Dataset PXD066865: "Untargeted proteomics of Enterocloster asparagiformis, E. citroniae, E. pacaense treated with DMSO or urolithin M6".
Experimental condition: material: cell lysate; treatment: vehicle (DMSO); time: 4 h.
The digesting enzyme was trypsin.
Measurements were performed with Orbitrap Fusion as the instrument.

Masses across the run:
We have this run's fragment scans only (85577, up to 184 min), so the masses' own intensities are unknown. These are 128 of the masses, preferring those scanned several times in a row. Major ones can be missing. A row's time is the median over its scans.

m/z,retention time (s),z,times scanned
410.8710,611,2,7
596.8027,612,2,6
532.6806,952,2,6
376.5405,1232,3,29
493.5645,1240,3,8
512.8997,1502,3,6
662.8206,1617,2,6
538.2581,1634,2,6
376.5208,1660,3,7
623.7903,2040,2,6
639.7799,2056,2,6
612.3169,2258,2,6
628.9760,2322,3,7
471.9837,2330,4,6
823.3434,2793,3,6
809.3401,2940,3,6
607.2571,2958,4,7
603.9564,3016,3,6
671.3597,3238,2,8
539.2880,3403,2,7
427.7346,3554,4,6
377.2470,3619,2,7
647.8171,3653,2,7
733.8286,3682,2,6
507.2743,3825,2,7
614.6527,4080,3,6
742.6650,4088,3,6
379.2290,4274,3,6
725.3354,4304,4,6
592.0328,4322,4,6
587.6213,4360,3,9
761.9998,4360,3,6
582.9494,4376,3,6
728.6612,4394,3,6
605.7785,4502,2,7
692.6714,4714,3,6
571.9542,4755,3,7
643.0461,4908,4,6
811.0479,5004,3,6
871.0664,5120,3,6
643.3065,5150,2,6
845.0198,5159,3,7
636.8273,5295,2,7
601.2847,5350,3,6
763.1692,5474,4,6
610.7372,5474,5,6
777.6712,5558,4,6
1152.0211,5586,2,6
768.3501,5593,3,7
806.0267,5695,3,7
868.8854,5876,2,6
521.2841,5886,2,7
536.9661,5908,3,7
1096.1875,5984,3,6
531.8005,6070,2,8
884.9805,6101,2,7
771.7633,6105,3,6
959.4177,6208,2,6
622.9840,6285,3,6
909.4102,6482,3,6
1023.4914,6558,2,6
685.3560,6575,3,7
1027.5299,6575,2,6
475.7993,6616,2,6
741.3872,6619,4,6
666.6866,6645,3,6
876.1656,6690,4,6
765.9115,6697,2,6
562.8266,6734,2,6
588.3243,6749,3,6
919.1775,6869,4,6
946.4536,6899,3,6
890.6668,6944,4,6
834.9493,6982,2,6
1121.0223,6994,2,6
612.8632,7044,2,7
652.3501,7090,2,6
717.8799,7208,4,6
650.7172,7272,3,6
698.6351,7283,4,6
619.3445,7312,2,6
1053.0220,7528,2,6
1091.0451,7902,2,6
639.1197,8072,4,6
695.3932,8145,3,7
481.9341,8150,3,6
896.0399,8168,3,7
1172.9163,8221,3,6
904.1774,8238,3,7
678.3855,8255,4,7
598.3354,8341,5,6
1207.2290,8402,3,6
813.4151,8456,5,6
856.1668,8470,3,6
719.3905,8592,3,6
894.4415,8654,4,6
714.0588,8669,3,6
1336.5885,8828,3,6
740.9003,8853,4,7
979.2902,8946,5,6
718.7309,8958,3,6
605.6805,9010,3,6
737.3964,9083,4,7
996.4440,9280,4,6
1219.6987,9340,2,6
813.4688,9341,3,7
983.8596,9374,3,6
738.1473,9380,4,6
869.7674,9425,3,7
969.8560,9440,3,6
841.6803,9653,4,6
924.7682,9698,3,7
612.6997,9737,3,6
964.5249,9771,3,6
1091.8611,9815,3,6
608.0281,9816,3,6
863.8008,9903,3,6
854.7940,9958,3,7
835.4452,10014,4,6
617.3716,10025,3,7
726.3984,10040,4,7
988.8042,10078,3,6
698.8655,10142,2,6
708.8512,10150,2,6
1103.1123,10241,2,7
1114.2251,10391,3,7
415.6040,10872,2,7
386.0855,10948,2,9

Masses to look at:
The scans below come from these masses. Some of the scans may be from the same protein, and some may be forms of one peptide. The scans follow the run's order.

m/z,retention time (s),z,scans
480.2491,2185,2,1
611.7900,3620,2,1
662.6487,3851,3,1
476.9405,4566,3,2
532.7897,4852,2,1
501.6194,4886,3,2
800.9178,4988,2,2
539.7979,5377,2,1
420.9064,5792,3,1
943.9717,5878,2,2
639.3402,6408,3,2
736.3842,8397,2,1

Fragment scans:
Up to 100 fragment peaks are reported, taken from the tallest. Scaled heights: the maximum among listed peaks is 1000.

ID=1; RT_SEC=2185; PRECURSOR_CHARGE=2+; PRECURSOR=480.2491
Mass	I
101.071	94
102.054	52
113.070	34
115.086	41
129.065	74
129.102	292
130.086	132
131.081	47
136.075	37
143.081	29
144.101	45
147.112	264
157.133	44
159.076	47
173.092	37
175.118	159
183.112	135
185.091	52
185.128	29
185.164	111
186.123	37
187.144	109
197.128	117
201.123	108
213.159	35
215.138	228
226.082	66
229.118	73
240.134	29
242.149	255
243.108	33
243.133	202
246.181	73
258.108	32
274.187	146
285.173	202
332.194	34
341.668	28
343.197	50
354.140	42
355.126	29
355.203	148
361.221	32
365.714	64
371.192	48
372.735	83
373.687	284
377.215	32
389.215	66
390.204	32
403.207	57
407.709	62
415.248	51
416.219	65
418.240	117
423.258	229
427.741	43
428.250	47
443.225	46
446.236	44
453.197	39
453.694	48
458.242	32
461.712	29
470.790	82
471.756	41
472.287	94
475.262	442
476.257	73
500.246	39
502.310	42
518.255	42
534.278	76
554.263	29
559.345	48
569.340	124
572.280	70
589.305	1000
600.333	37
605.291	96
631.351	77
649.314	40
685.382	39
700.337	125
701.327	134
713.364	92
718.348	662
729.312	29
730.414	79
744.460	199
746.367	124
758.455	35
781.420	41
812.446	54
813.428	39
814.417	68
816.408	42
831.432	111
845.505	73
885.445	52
Assignments: 175.118: y1, 274.187: y2, 361.221: y3, 418.240: y4, 475.262: y5, 589.305: y6, 718.348: y7, 831.432: y8, 416.219: y8^2+, 129.065: b2, 242.149: b3, 371.192: b4, 572.280: y6-NH3, 700.337: y7-H2O, 701.327: y7-NH3, 407.709: y8-NH3^2+, 885.445: y9-NH3, 443.225: y9-NH3^2+, 101.071: a2, 343.197: a4, 102.054: imm(E)
Leading candidate: GALENGGSVR
Probability correct: 0.99
Source protein: a variant or close relative of Aspartate--tRNA(Asp/Asn) ligase (aspS, A0AA41K747, Enterocloster citroniae)

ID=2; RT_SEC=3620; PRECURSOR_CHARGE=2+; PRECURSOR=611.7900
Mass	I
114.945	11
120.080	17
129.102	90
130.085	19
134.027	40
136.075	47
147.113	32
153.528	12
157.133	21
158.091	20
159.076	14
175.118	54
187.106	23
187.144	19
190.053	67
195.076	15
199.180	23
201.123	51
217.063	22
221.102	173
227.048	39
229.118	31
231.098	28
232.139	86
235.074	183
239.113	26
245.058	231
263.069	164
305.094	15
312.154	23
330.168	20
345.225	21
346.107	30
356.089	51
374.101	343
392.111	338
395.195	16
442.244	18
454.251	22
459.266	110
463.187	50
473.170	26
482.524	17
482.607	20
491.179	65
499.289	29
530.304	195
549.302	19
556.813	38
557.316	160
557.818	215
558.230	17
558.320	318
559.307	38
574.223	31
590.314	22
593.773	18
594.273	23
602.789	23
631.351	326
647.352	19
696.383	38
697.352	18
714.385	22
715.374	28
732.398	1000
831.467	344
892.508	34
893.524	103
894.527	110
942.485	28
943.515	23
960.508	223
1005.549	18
Assignments: 175.118: y1, 232.139: y2, 345.225: y3, 459.266: y4, 530.304: y5, 631.351: y6, 732.398: y7, 831.467: y8, 960.508: y9, 263.069: b2, 392.111: b3, 491.179: b4, 158.091: y1-NH3, 442.244: y4-NH3, 714.385: y7-H2O, 715.374: y7-NH3, 245.058: b2-H2O, 374.101: b3-H2O, 473.170: b4-H2O, 134.027: a1, 235.074: a2, 463.187: a4, 602.789: p-H2O^2+, 201.123: int. VT, 229.118: int. EV, 231.098: int. TE, 312.154: int. TEV-H2O, 330.168: int. TEV
Leading candidate: C[+58.0055]TEVTTANIGR
Probability correct: 0.90
Source protein: Aspartate--tRNA(Asp/Asn) ligase (aspS, A0AA41K747, Enterocloster citroniae)

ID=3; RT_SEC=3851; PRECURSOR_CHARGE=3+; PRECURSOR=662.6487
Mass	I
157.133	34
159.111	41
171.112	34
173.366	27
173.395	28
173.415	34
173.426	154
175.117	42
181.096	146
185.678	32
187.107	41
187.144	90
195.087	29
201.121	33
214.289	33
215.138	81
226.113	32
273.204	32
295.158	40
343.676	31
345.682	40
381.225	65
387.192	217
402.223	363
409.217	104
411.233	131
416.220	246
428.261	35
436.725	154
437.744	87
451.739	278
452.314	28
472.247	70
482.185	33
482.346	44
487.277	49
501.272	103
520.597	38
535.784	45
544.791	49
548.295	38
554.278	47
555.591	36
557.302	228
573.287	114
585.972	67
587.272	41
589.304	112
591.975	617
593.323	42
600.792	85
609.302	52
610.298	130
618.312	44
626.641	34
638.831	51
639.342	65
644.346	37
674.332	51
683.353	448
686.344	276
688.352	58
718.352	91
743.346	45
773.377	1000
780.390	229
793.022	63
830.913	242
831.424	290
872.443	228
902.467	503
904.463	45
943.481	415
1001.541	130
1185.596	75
Assignments: none
Leading candidate: unidentified

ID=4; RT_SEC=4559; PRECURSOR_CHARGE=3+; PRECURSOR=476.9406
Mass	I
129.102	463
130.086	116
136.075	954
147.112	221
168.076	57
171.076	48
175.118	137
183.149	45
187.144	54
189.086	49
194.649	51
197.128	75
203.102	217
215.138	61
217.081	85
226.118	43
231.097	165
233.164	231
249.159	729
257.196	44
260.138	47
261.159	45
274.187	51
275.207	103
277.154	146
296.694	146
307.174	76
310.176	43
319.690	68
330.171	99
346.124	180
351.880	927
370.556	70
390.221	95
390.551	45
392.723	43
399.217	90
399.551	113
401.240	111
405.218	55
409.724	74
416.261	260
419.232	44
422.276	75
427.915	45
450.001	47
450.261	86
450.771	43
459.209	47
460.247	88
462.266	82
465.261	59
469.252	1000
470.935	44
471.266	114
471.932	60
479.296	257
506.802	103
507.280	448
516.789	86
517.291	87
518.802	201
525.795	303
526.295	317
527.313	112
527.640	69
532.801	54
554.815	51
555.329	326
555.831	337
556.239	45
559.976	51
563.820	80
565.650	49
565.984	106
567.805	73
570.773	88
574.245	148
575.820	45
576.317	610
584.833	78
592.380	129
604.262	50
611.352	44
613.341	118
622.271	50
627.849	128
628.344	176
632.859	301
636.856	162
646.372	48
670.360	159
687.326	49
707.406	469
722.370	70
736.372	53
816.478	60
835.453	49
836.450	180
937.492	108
Assignments: 175.118: y1, 416.261: y3, 628.344: y5, 392.723: y6^2+, 527.313: y8^2+, 351.880: y8^3+, 584.833: y9^2+, 390.221: y9^3+, 427.915: y10^3+, 261.159: b2, 401.240: b6^2+, 507.280: b8^2+, 563.820: b9^2+, 627.849: b10^2+, 462.266: y7-NH3^2+, 518.802: y8-NH3^2+, 575.820: y9-H2O^2+, 576.317: y9-NH3^2+, 632.859: y10-NH3^2+, 554.815: b9-H2O^2+, 233.164: a2, 470.935: p-H2O^3+, 471.266: p-NH3^3+
Leading candidate: FLDLRRPDIQR
Probability correct: 0.50
Other contenders: FLDLRRPDLQR (confidence 0.50)
I/L variants: identical fragment masses.
Source protein: Aspartate--tRNA(Asp/Asn) ligase (aspS, A0AA41K747, Enterocloster citroniae)

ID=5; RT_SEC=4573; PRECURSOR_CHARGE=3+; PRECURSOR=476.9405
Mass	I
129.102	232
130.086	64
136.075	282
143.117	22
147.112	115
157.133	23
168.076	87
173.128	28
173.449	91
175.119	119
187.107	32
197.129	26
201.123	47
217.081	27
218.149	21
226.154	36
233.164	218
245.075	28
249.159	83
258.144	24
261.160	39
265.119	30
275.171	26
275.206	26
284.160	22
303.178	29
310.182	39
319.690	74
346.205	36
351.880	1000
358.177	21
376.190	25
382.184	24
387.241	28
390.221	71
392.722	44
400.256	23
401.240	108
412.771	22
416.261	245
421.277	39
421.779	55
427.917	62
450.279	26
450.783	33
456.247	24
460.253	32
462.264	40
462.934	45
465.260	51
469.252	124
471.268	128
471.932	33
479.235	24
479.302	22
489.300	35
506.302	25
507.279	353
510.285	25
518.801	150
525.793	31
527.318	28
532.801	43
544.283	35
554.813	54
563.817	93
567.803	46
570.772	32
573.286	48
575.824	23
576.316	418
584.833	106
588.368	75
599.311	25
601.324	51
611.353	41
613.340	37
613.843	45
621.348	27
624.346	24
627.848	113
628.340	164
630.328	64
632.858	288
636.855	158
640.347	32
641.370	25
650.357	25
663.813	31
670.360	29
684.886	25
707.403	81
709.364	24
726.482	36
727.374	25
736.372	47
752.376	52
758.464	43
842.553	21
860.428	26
Assignments: 175.119: y1, 303.178: y2, 416.261: y3, 628.340: y5, 392.722: y6^2+, 527.318: y8^2+, 351.880: y8^3+, 584.833: y9^2+, 390.221: y9^3+, 641.370: y10^2+, 427.917: y10^3+, 261.160: b2, 376.190: b3, 401.240: b6^2+, 507.279: b8^2+, 563.817: b9^2+, 627.848: b10^2+, 462.264: y7-NH3^2+, 518.801: y8-NH3^2+, 575.824: y9-H2O^2+, 576.316: y9-NH3^2+, 632.858: y10-NH3^2+, 358.177: b3-H2O, 554.813: b9-H2O^2+, 233.164: a2, 471.268: p-NH3^3+
Leading candidate: FLDLRRPDIQR
Probability correct: 0.50
Other contenders: FLDLRRPDLQR (confidence 0.50)
I/L variants: identical fragment masses.
Source protein: Aspartate--tRNA(Asp/Asn) ligase (aspS, A0AA41K747, Enterocloster citroniae)

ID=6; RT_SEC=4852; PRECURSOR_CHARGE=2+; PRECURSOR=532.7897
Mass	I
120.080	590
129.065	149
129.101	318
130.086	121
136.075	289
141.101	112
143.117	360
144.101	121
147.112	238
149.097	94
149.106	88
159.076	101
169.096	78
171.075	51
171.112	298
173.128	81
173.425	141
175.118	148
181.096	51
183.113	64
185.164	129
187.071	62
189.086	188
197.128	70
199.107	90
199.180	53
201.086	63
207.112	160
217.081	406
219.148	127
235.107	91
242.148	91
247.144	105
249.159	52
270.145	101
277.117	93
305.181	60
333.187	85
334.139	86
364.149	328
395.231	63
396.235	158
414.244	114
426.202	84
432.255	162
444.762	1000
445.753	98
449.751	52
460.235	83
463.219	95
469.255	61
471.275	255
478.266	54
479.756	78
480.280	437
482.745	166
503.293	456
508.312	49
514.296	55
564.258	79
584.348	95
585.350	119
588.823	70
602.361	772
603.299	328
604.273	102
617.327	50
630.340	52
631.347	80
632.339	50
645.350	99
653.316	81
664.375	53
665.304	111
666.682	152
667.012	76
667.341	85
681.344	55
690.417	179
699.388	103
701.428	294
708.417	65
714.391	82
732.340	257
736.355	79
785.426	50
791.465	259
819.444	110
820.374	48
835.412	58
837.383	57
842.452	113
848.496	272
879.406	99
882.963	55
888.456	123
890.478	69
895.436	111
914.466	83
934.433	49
Assignments: 175.118: y1, 333.187: y3, 432.255: y4, 503.293: y5, 602.361: y6, 701.428: y7, 848.496: y8, 217.081: b2, 364.149: b3, 463.219: b4, 414.244: y4-H2O, 584.348: y6-H2O, 189.086: a2, 120.080: imm(F)
Leading candidate: SEFVVAVTGR
Probability correct: 0.99
Source protein: a variant or close relative of Aspartate--tRNA(Asp/Asn) ligase (aspS, A0AA41K747, Enterocloster citroniae)

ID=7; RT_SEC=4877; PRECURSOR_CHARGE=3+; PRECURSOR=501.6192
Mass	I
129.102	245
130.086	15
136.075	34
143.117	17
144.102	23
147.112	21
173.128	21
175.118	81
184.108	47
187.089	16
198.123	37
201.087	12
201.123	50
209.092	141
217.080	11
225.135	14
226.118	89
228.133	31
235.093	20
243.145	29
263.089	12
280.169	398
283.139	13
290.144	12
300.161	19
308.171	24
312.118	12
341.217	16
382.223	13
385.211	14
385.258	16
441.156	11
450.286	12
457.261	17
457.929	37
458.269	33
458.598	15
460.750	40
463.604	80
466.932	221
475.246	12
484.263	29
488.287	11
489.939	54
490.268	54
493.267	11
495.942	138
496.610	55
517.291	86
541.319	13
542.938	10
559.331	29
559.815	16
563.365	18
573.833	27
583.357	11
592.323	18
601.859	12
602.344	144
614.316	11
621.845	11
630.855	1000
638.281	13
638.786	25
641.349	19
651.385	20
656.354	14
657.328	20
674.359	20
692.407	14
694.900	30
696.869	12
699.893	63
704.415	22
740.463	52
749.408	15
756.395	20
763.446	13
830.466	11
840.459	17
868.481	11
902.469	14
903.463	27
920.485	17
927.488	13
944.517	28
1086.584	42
Assignments: 175.118: y1, 290.144: y2, 559.331: y4, 280.169: y4^2+, 674.359: y5, 920.485: y7, 460.750: y7^2+, 517.291: y8^2+, 573.833: y9^2+, 602.344: y10^2+, 630.855: y11^2+, 694.900: y12^2+, 463.604: y12^3+, 243.145: b2, 583.357: b6, 944.517: b9, 541.319: y4-H2O, 657.328: y5-NH3, 756.395: y6-NH3, 903.463: y7-NH3, 621.845: y11-H2O^2+, 225.135: b2-H2O, 226.118: b2-NH3, 283.139: b3-NH3, 927.488: b9-NH3, 495.942: p-NH3^3+, 228.133: int. GGI, 341.217: int. GGII
Leading candidate: NKGGIIFVDLRDR
Probability correct: 0.99
Source protein: Aspartate--tRNA(Asp/Asn) ligase (aspS, A0AA41K747, Enterocloster citroniae)

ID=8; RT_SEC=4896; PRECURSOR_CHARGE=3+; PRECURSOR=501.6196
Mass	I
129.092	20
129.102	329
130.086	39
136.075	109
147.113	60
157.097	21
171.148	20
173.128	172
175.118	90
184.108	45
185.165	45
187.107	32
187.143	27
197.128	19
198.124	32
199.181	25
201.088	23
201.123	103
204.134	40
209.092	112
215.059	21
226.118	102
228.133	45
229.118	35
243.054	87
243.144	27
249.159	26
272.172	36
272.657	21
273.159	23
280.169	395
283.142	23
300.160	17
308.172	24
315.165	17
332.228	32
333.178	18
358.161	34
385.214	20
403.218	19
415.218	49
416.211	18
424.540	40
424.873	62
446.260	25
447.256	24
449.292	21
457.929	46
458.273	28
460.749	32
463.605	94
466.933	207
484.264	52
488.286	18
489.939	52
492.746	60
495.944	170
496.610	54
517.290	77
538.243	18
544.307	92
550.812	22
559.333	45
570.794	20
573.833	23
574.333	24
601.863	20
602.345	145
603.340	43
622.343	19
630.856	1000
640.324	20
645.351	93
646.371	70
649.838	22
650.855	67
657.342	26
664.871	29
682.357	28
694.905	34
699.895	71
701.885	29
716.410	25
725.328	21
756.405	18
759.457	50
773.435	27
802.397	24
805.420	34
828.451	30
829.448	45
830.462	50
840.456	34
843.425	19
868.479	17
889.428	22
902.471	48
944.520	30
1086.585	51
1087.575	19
The same precursor as scan 7 and at about the same time. Recurring here: that scan's y4^2+, y7^2+, y8^2+, y9^2+, y10^2+, y11^2+, y12^2+ and y12^3+.
Assignments: 175.118: y1, 559.333: y4, 280.169: y4^2+, 773.435: y6, 460.749: y7^2+, 517.290: y8^2+, 573.833: y9^2+, 602.345: y10^2+, 630.856: y11^2+, 694.905: y12^2+, 463.605: y12^3+, 243.144: b2, 944.520: b9, 664.871: b12^2+, 756.405: y6-NH3, 902.471: y7-H2O, 622.343: y11-NH3^2+, 226.118: b2-NH3, 283.142: b3-NH3, 272.172: a3, 495.944: p-NH3^3+, 228.133: int. GGI, 574.333: y9^2+ isotope
Leading candidate: NKGGIIFVDLRDR
Probability correct: 0.99
Source protein: Aspartate--tRNA(Asp/Asn) ligase (aspS, A0AA41K747, Enterocloster citroniae)

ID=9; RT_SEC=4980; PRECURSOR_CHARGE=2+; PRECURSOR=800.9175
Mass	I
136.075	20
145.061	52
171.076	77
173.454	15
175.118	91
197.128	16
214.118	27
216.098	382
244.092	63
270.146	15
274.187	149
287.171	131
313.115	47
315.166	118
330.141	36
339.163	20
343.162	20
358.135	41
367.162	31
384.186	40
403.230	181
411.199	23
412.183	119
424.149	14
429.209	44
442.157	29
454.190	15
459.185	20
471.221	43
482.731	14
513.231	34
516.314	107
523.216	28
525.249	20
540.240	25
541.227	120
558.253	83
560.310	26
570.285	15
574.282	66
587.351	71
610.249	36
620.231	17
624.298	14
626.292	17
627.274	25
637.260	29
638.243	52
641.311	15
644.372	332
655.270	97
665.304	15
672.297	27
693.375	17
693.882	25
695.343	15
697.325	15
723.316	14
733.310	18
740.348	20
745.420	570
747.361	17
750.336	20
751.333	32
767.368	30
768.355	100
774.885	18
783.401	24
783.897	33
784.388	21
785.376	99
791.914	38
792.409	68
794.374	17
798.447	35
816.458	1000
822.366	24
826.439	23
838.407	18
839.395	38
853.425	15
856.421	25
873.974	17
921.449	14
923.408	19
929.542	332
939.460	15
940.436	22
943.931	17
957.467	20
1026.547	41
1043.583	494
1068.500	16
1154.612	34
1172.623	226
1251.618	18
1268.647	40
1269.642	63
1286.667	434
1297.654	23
Assignments: 175.118: y1, 274.187: y2, 403.230: y3, 516.314: y4, 587.351: y5, 644.372: y6, 745.420: y7, 816.458: y8, 929.542: y9, 1043.583: y10, 1172.623: y11, 1286.667: y12, 693.375: y13^2+, 145.061: b2, 216.098: b3, 315.166: b4, 429.209: b5, 558.253: b6, 672.297: b7, 785.376: b8, 856.421: b9, 957.467: b10, 798.447: y8-H2O, 1154.612: y11-H2O, 1269.642: y12-NH3, 411.199: b5-H2O, 412.183: b5-NH3, 540.240: b6-H2O, 541.227: b6-NH3, 655.270: b7-NH3, 767.368: b8-H2O, 768.355: b8-NH3, 838.407: b9-H2O, 839.395: b9-NH3, 939.460: b10-H2O, 940.436: b10-NH3, 1068.500: b12-NH3, 287.171: a4, 791.914: p-H2O^2+, 792.409: p-NH3^2+, 214.118: int. VN, 244.092: int. NE, 343.162: int. VNE, 358.135: int. NEN, 471.221: int. NENL, 693.882: y13^2+ isotope
Leading candidate: SGAVNENLATGAIEVR
Probability correct: 0.99
Source protein: Aspartate--tRNA(Asp/Asn) ligase (aspS, A0AA41K747, Enterocloster citroniae)

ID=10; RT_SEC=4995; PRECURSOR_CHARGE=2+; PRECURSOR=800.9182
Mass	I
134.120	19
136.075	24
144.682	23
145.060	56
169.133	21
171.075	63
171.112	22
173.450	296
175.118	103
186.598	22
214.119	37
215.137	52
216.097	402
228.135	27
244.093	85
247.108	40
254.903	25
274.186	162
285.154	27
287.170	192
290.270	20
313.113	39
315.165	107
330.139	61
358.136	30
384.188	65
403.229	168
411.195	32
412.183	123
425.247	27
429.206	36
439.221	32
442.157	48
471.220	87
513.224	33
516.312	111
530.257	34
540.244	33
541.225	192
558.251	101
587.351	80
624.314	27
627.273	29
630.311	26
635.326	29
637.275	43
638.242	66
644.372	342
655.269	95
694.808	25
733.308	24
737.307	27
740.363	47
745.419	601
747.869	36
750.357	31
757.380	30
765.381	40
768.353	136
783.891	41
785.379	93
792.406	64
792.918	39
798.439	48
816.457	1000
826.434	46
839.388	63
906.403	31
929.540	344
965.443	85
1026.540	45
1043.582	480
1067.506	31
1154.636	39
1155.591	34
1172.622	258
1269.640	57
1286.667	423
The same precursor as scan 9 and at about the same time. Recurring here: that scan's y5, y6, y7, y8, y9, y10, y11 and y12.
Assignments: 175.118: y1, 274.186: y2, 403.229: y3, 516.312: y4, 587.351: y5, 644.372: y6, 745.419: y7, 816.457: y8, 929.540: y9, 1043.582: y10, 1172.622: y11, 1286.667: y12, 145.060: b2, 216.097: b3, 315.165: b4, 429.206: b5, 558.251: b6, 785.379: b8, 798.439: y8-H2O, 1155.591: y11-NH3, 1269.640: y12-NH3, 635.326: y12-NH3^2+, 411.195: b5-H2O, 412.183: b5-NH3, 540.244: b6-H2O, 541.225: b6-NH3, 655.269: b7-NH3, 768.353: b8-NH3, 839.388: b9-NH3, 1067.506: b12-H2O, 287.170: a4, 530.257: a6, 757.380: a8, 792.406: p-NH3^2+, 171.112: int. AV, 214.119: int. VN, 228.135: int. NL, 244.093: int. NE, 285.154: int. AVN, 358.136: int. NEN, 471.220: int. NENL
Leading candidate: SGAVNENLATGAIEVR
Probability correct: 0.99
Source protein: Aspartate--tRNA(Asp/Asn) ligase (aspS, A0AA41K747, Enterocloster citroniae)

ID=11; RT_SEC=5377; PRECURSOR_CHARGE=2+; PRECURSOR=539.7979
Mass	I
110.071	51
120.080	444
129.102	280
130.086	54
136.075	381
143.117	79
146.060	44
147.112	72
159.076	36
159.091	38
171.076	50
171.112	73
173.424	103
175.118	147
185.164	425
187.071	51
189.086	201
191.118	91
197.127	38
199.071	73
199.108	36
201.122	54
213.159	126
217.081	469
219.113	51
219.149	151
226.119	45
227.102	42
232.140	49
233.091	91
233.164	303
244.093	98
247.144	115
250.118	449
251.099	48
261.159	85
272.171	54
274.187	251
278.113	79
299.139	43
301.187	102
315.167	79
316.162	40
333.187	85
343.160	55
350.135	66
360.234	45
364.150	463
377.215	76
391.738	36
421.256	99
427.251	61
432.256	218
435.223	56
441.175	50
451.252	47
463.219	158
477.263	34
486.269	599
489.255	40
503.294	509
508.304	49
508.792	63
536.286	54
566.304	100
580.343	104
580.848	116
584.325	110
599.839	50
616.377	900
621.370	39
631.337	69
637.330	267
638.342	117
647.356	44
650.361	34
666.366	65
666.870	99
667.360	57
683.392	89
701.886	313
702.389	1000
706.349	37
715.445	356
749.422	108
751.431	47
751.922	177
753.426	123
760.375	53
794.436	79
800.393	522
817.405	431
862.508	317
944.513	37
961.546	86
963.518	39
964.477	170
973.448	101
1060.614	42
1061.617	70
Assignments: 175.118: y1, 232.140: y2, 333.187: y3, 432.256: y4, 503.294: y5, 616.377: y6, 715.445: y7, 862.508: y8, 217.081: b2, 364.150: b3, 463.219: b4, 316.162: y3-NH3, 486.269: y5-NH3, 199.071: b2-H2O, 189.086: a2, 435.223: a4, 120.080: imm(F)
Leading candidate: SEFVIAVTGR
Probability correct: 0.99
Source protein: Aspartate--tRNA(Asp/Asn) ligase (aspS, A0AA41K747, Enterocloster citroniae)

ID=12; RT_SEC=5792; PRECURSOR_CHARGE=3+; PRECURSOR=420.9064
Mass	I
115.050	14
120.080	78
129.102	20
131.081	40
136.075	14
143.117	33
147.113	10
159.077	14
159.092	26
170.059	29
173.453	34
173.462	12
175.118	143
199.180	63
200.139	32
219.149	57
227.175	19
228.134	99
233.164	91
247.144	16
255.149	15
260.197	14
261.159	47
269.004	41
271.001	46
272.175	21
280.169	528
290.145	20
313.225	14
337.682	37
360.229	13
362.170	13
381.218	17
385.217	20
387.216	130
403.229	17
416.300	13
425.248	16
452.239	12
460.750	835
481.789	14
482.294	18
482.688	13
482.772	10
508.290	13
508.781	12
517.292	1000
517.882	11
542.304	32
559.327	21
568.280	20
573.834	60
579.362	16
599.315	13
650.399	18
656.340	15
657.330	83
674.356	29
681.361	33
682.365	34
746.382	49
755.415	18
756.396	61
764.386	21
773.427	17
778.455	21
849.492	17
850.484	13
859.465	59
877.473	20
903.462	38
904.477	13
Against scan 7, the neutral mass is about 242.14 Da lighter. Shared peaks include that scan's y1, y2, y4, y4^2+, y5, y7^2+, y8^2+ and y9^2+.
Assignments: 175.118: y1, 290.145: y2, 559.327: y4, 280.169: y4^2+, 674.356: y5, 337.682: y5^2+, 773.427: y6, 387.216: y6^2+, 460.750: y7^2+, 517.292: y8^2+, 573.834: y9^2+, 115.050: b2, 228.134: b3, 542.304: y4-NH3, 656.340: y5-H2O, 657.330: y5-NH3, 755.415: y6-H2O, 756.396: y6-NH3, 903.462: y7-NH3, 452.239: y7-NH3^2+, 508.290: y8-H2O^2+, 508.781: y8-NH3^2+, 200.139: a3, 199.180: int. II-CO, 219.149: int. FV-CO, 227.175: int. II, 233.164: int. IF-CO, 247.144: int. FV, 261.159: int. IF, 360.229: int. IFV, 362.170: int. FVD, 385.217: int. DLR, 120.080: imm(F)
Leading candidate: GGIIFVDLRDR
Probability correct: 0.99
Source protein: Aspartate--tRNA(Asp/Asn) ligase (aspS, A0AA41K747, Enterocloster citroniae)

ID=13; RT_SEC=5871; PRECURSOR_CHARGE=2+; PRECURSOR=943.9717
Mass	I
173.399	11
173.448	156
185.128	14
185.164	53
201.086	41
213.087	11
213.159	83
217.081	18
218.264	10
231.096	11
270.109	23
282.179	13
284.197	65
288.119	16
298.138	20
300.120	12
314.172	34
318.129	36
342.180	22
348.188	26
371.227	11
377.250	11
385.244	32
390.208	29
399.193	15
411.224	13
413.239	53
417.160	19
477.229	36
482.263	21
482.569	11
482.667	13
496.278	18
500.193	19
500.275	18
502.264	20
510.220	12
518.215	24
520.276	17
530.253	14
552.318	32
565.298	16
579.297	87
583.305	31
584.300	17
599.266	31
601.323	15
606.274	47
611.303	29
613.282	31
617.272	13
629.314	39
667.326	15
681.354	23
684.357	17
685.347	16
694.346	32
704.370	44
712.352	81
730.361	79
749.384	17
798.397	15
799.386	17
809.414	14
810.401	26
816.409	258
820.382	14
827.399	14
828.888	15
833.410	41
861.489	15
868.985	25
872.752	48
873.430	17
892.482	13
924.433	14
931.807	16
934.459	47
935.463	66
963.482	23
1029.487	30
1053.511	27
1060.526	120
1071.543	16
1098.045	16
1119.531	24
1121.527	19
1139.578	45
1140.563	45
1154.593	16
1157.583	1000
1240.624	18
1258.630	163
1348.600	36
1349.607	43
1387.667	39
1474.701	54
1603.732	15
Assignments: 348.188: y3, 477.229: y4, 606.274: y5, 816.409: y7, 963.482: y8, 1060.526: y9, 1157.583: y10, 579.297: y10^2+, 1258.630: y11, 1387.667: y12, 694.346: y12^2+, 1474.701: y13, 1603.732: y14, 213.159: b2, 284.197: b3, 413.239: b4, 500.275: b5, 629.314: b6, 730.361: b7, 1071.543: b10, 798.397: y7-H2O, 799.386: y7-NH3, 1139.578: y10-H2O, 1140.563: y10-NH3, 1240.624: y11-H2O, 685.347: y12-H2O^2+, 828.888: y15-H2O^2+, 482.263: b5-H2O, 611.303: b6-H2O, 712.352: b7-H2O, 809.414: b8-H2O, 1053.511: b10-H2O, 185.164: a2, 385.244: a4, 601.323: a6, 935.463: p-NH3^2+, 185.128: int. LA, 201.086: int. AE, 213.087: int. ET-H2O, 217.081: int. ES, 231.096: int. ET, 270.109: int. AES-H2O, 288.119: int. AES, 300.120: int. SET-H2O, 314.172: int. LAE, 318.129: int. SET, 342.180: int. PPF, 417.160: int. AESE, 552.318: int. PPFPI
Leading candidate: VLAESETPPFPIEENSK
Probability correct: 0.99
Source protein: Aspartate--tRNA(Asp/Asn) ligase (aspS, A0AA41K747, Enterocloster citroniae)
Another precursor seems to contribute: YDKLLNLKVDYIGGDGQTESNITNR [z=3] - 390.208: y3, 520.276: b4, 704.370: y6, 833.410: y7, 934.459: y8, 1119.531: y10, 1348.600: y13

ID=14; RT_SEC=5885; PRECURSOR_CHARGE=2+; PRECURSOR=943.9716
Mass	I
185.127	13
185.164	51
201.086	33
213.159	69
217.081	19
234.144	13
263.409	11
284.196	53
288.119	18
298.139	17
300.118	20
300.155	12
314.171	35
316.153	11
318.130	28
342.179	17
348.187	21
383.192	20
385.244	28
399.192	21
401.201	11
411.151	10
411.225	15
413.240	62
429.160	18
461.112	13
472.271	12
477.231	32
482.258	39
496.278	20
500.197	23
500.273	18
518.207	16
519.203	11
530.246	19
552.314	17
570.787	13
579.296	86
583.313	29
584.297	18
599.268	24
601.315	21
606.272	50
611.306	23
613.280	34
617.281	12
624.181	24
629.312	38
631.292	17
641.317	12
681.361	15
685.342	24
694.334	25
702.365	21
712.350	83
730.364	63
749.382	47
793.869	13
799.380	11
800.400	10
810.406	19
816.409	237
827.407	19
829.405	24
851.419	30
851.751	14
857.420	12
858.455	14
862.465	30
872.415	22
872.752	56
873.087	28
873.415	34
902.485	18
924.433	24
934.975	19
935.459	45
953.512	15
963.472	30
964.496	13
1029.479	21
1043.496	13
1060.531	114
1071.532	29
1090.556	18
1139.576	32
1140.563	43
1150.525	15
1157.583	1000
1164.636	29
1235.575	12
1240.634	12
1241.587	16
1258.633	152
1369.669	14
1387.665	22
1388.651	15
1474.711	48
Same precursor as scan 13 and at about the same time. The peaks in common include that scan's y8, y9, y10, y10^2+, y11, y12, y12^2+ and y13.
Assignments: 234.144: y2, 348.187: y3, 477.231: y4, 606.272: y5, 816.409: y7, 963.472: y8, 1060.531: y9, 1157.583: y10, 579.296: y10^2+, 1258.633: y11, 1387.665: y12, 694.334: y12^2+, 1474.711: y13, 213.159: b2, 284.196: b3, 413.240: b4, 500.273: b5, 629.312: b6, 730.364: b7, 827.407: b8, 1071.532: b10, 799.380: y7-NH3, 1043.496: y9-NH3, 1139.576: y10-H2O, 1140.563: y10-NH3, 570.787: y10-NH3^2+, 1240.634: y11-H2O, 1241.587: y11-NH3, 1369.669: y12-H2O, 685.342: y12-H2O^2+, 793.869: y14-NH3^2+, 482.258: b5-H2O, 611.306: b6-H2O, 712.350: b7-H2O, 185.164: a2, 385.244: a4, 601.315: a6, 702.365: a7, 934.975: p-H2O^2+, 935.459: p-NH3^2+, 185.127: int. LA, 201.086: int. AE, 217.081: int. ES, 288.119: int. AES, 300.118: int. SET-H2O, 314.171: int. LAE, 318.130: int. SET, 342.179: int. PPF, 401.201: int. LAES, 552.314: int. PPFPI, 681.361: int. PPFPIE
Leading candidate: VLAESETPPFPIEENSK
Probability correct: 0.99
Source protein: Aspartate--tRNA(Asp/Asn) ligase (aspS, A0AA41K747, Enterocloster citroniae)

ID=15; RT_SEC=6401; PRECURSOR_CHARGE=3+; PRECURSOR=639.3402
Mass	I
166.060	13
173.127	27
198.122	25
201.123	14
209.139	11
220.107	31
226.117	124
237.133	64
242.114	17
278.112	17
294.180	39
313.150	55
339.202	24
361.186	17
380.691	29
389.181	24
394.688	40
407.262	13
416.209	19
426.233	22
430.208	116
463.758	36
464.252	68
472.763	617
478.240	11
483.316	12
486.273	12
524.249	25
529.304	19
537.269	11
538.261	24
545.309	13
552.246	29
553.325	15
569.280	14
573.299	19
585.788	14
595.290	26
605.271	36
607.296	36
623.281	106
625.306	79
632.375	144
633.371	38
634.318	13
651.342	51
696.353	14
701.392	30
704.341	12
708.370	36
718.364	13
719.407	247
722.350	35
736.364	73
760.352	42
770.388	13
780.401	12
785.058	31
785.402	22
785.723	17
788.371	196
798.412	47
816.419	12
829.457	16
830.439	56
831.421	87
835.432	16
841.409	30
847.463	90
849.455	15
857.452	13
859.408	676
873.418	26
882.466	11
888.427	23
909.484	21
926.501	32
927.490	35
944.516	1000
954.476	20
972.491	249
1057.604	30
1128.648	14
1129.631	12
Assignments: 294.180: y2, 407.262: y3, 632.375: y5, 719.407: y6, 847.463: y7, 944.516: y8, 472.763: y8^2+, 1057.604: y9, 529.304: y9^2+, 1128.648: y10, 237.133: b2, 478.240: b5, 625.306: b6, 788.371: b7, 394.688: b7^2+, 859.408: b8, 430.208: b8^2+, 972.491: b9, 701.392: y6-H2O, 829.457: y7-H2O, 830.439: y7-NH3, 926.501: y8-H2O, 927.490: y8-NH3, 463.758: y8-H2O^2+, 464.252: y8-NH3^2+, 607.296: b6-H2O, 954.476: b9-H2O, 209.139: a2, 198.122: int. PQ-CO, 226.117: int. PQ, 242.114: int. PGS, 313.150: int. PQS, 339.202: int. LPQ, 389.181: int. PGSF, 426.233: int. LPQS, 486.273: int. PQLF, 538.261: int. PQSPQ, 552.246: int. PGSFY, 623.281: int. PGSFYA, 651.342: int. PQSPQL
Leading candidate: VHPGSFYALPQSPQLFK
Probability correct: 0.99
Source protein: Aspartate--tRNA(Asp/Asn) ligase (aspS, A0AA41K747, Enterocloster citroniae)

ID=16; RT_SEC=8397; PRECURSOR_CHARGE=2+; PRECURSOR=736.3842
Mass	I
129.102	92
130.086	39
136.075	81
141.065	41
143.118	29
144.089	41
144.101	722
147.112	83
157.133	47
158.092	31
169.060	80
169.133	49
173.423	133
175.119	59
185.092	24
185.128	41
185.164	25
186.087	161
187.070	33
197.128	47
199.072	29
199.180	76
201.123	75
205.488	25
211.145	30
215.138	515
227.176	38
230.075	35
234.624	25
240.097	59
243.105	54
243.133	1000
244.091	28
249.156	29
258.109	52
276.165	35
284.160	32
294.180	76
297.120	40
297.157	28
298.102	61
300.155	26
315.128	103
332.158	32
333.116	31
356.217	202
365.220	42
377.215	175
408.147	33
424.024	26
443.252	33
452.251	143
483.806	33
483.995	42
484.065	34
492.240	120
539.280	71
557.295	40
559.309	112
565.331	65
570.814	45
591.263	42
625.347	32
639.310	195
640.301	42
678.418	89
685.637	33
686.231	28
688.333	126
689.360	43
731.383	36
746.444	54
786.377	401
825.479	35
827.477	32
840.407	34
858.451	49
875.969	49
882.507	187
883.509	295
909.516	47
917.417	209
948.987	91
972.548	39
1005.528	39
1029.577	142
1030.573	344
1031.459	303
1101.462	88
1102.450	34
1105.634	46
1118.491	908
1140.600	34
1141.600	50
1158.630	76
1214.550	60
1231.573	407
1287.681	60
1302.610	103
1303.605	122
Assignments: 147.112: y1, 294.180: y2, 365.220: y3, 452.251: y4, 565.331: y5, 678.418: y6, 825.479: y7, 882.507: y8, 1029.577: y9, 186.087: b2, 315.128: b3, 129.102: y1-H2O, 130.086: y1-NH3, 1140.600: y10-NH3, 570.814: y10-NH3^2+, 169.060: b2-NH3, 297.120: b3-H2O, 298.102: b3-NH3, 158.092: a2
Leading candidate: ANEQFGFLLSAFK
Probability correct: 0.90
Source protein: a variant or close relative of Aspartate--tRNA(Asp/Asn) ligase (aspS, A0AA41K747, Enterocloster citroniae)

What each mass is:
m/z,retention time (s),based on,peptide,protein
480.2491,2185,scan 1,GALENGGSVR,a variant or close relative of aspS
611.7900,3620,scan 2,C[+58.0055]TEVTTANIGR,aspS
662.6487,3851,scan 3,not assigned,-
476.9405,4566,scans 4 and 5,FLDLRRPDIQR (I or L uncertain),aspS
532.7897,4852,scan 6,SEFVVAVTGR,a variant or close relative of aspS
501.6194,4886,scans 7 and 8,NKGGIIFVDLRDR,aspS
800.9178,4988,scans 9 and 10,SGAVNENLATGAIEVR,aspS
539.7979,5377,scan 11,SEFVIAVTGR,aspS
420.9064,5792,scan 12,GGIIFVDLRDR,aspS
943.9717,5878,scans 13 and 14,VLAESETPPFPIEENSK,aspS
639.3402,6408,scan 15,VHPGSFYALPQSPQLFK,aspS
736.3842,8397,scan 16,ANEQFGFLLSAFK,a variant or close relative of aspS

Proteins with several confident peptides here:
- Scans 1, 2, 4, 5, 6, 7, 8, 9, 10, 11, 12, 13, 14, 15 and 16: 11 peptides of Aspartate--tRNA(Asp/Asn) ligase (aspS, A0AA41K747, Enterocloster citroniae) or of its close relatives.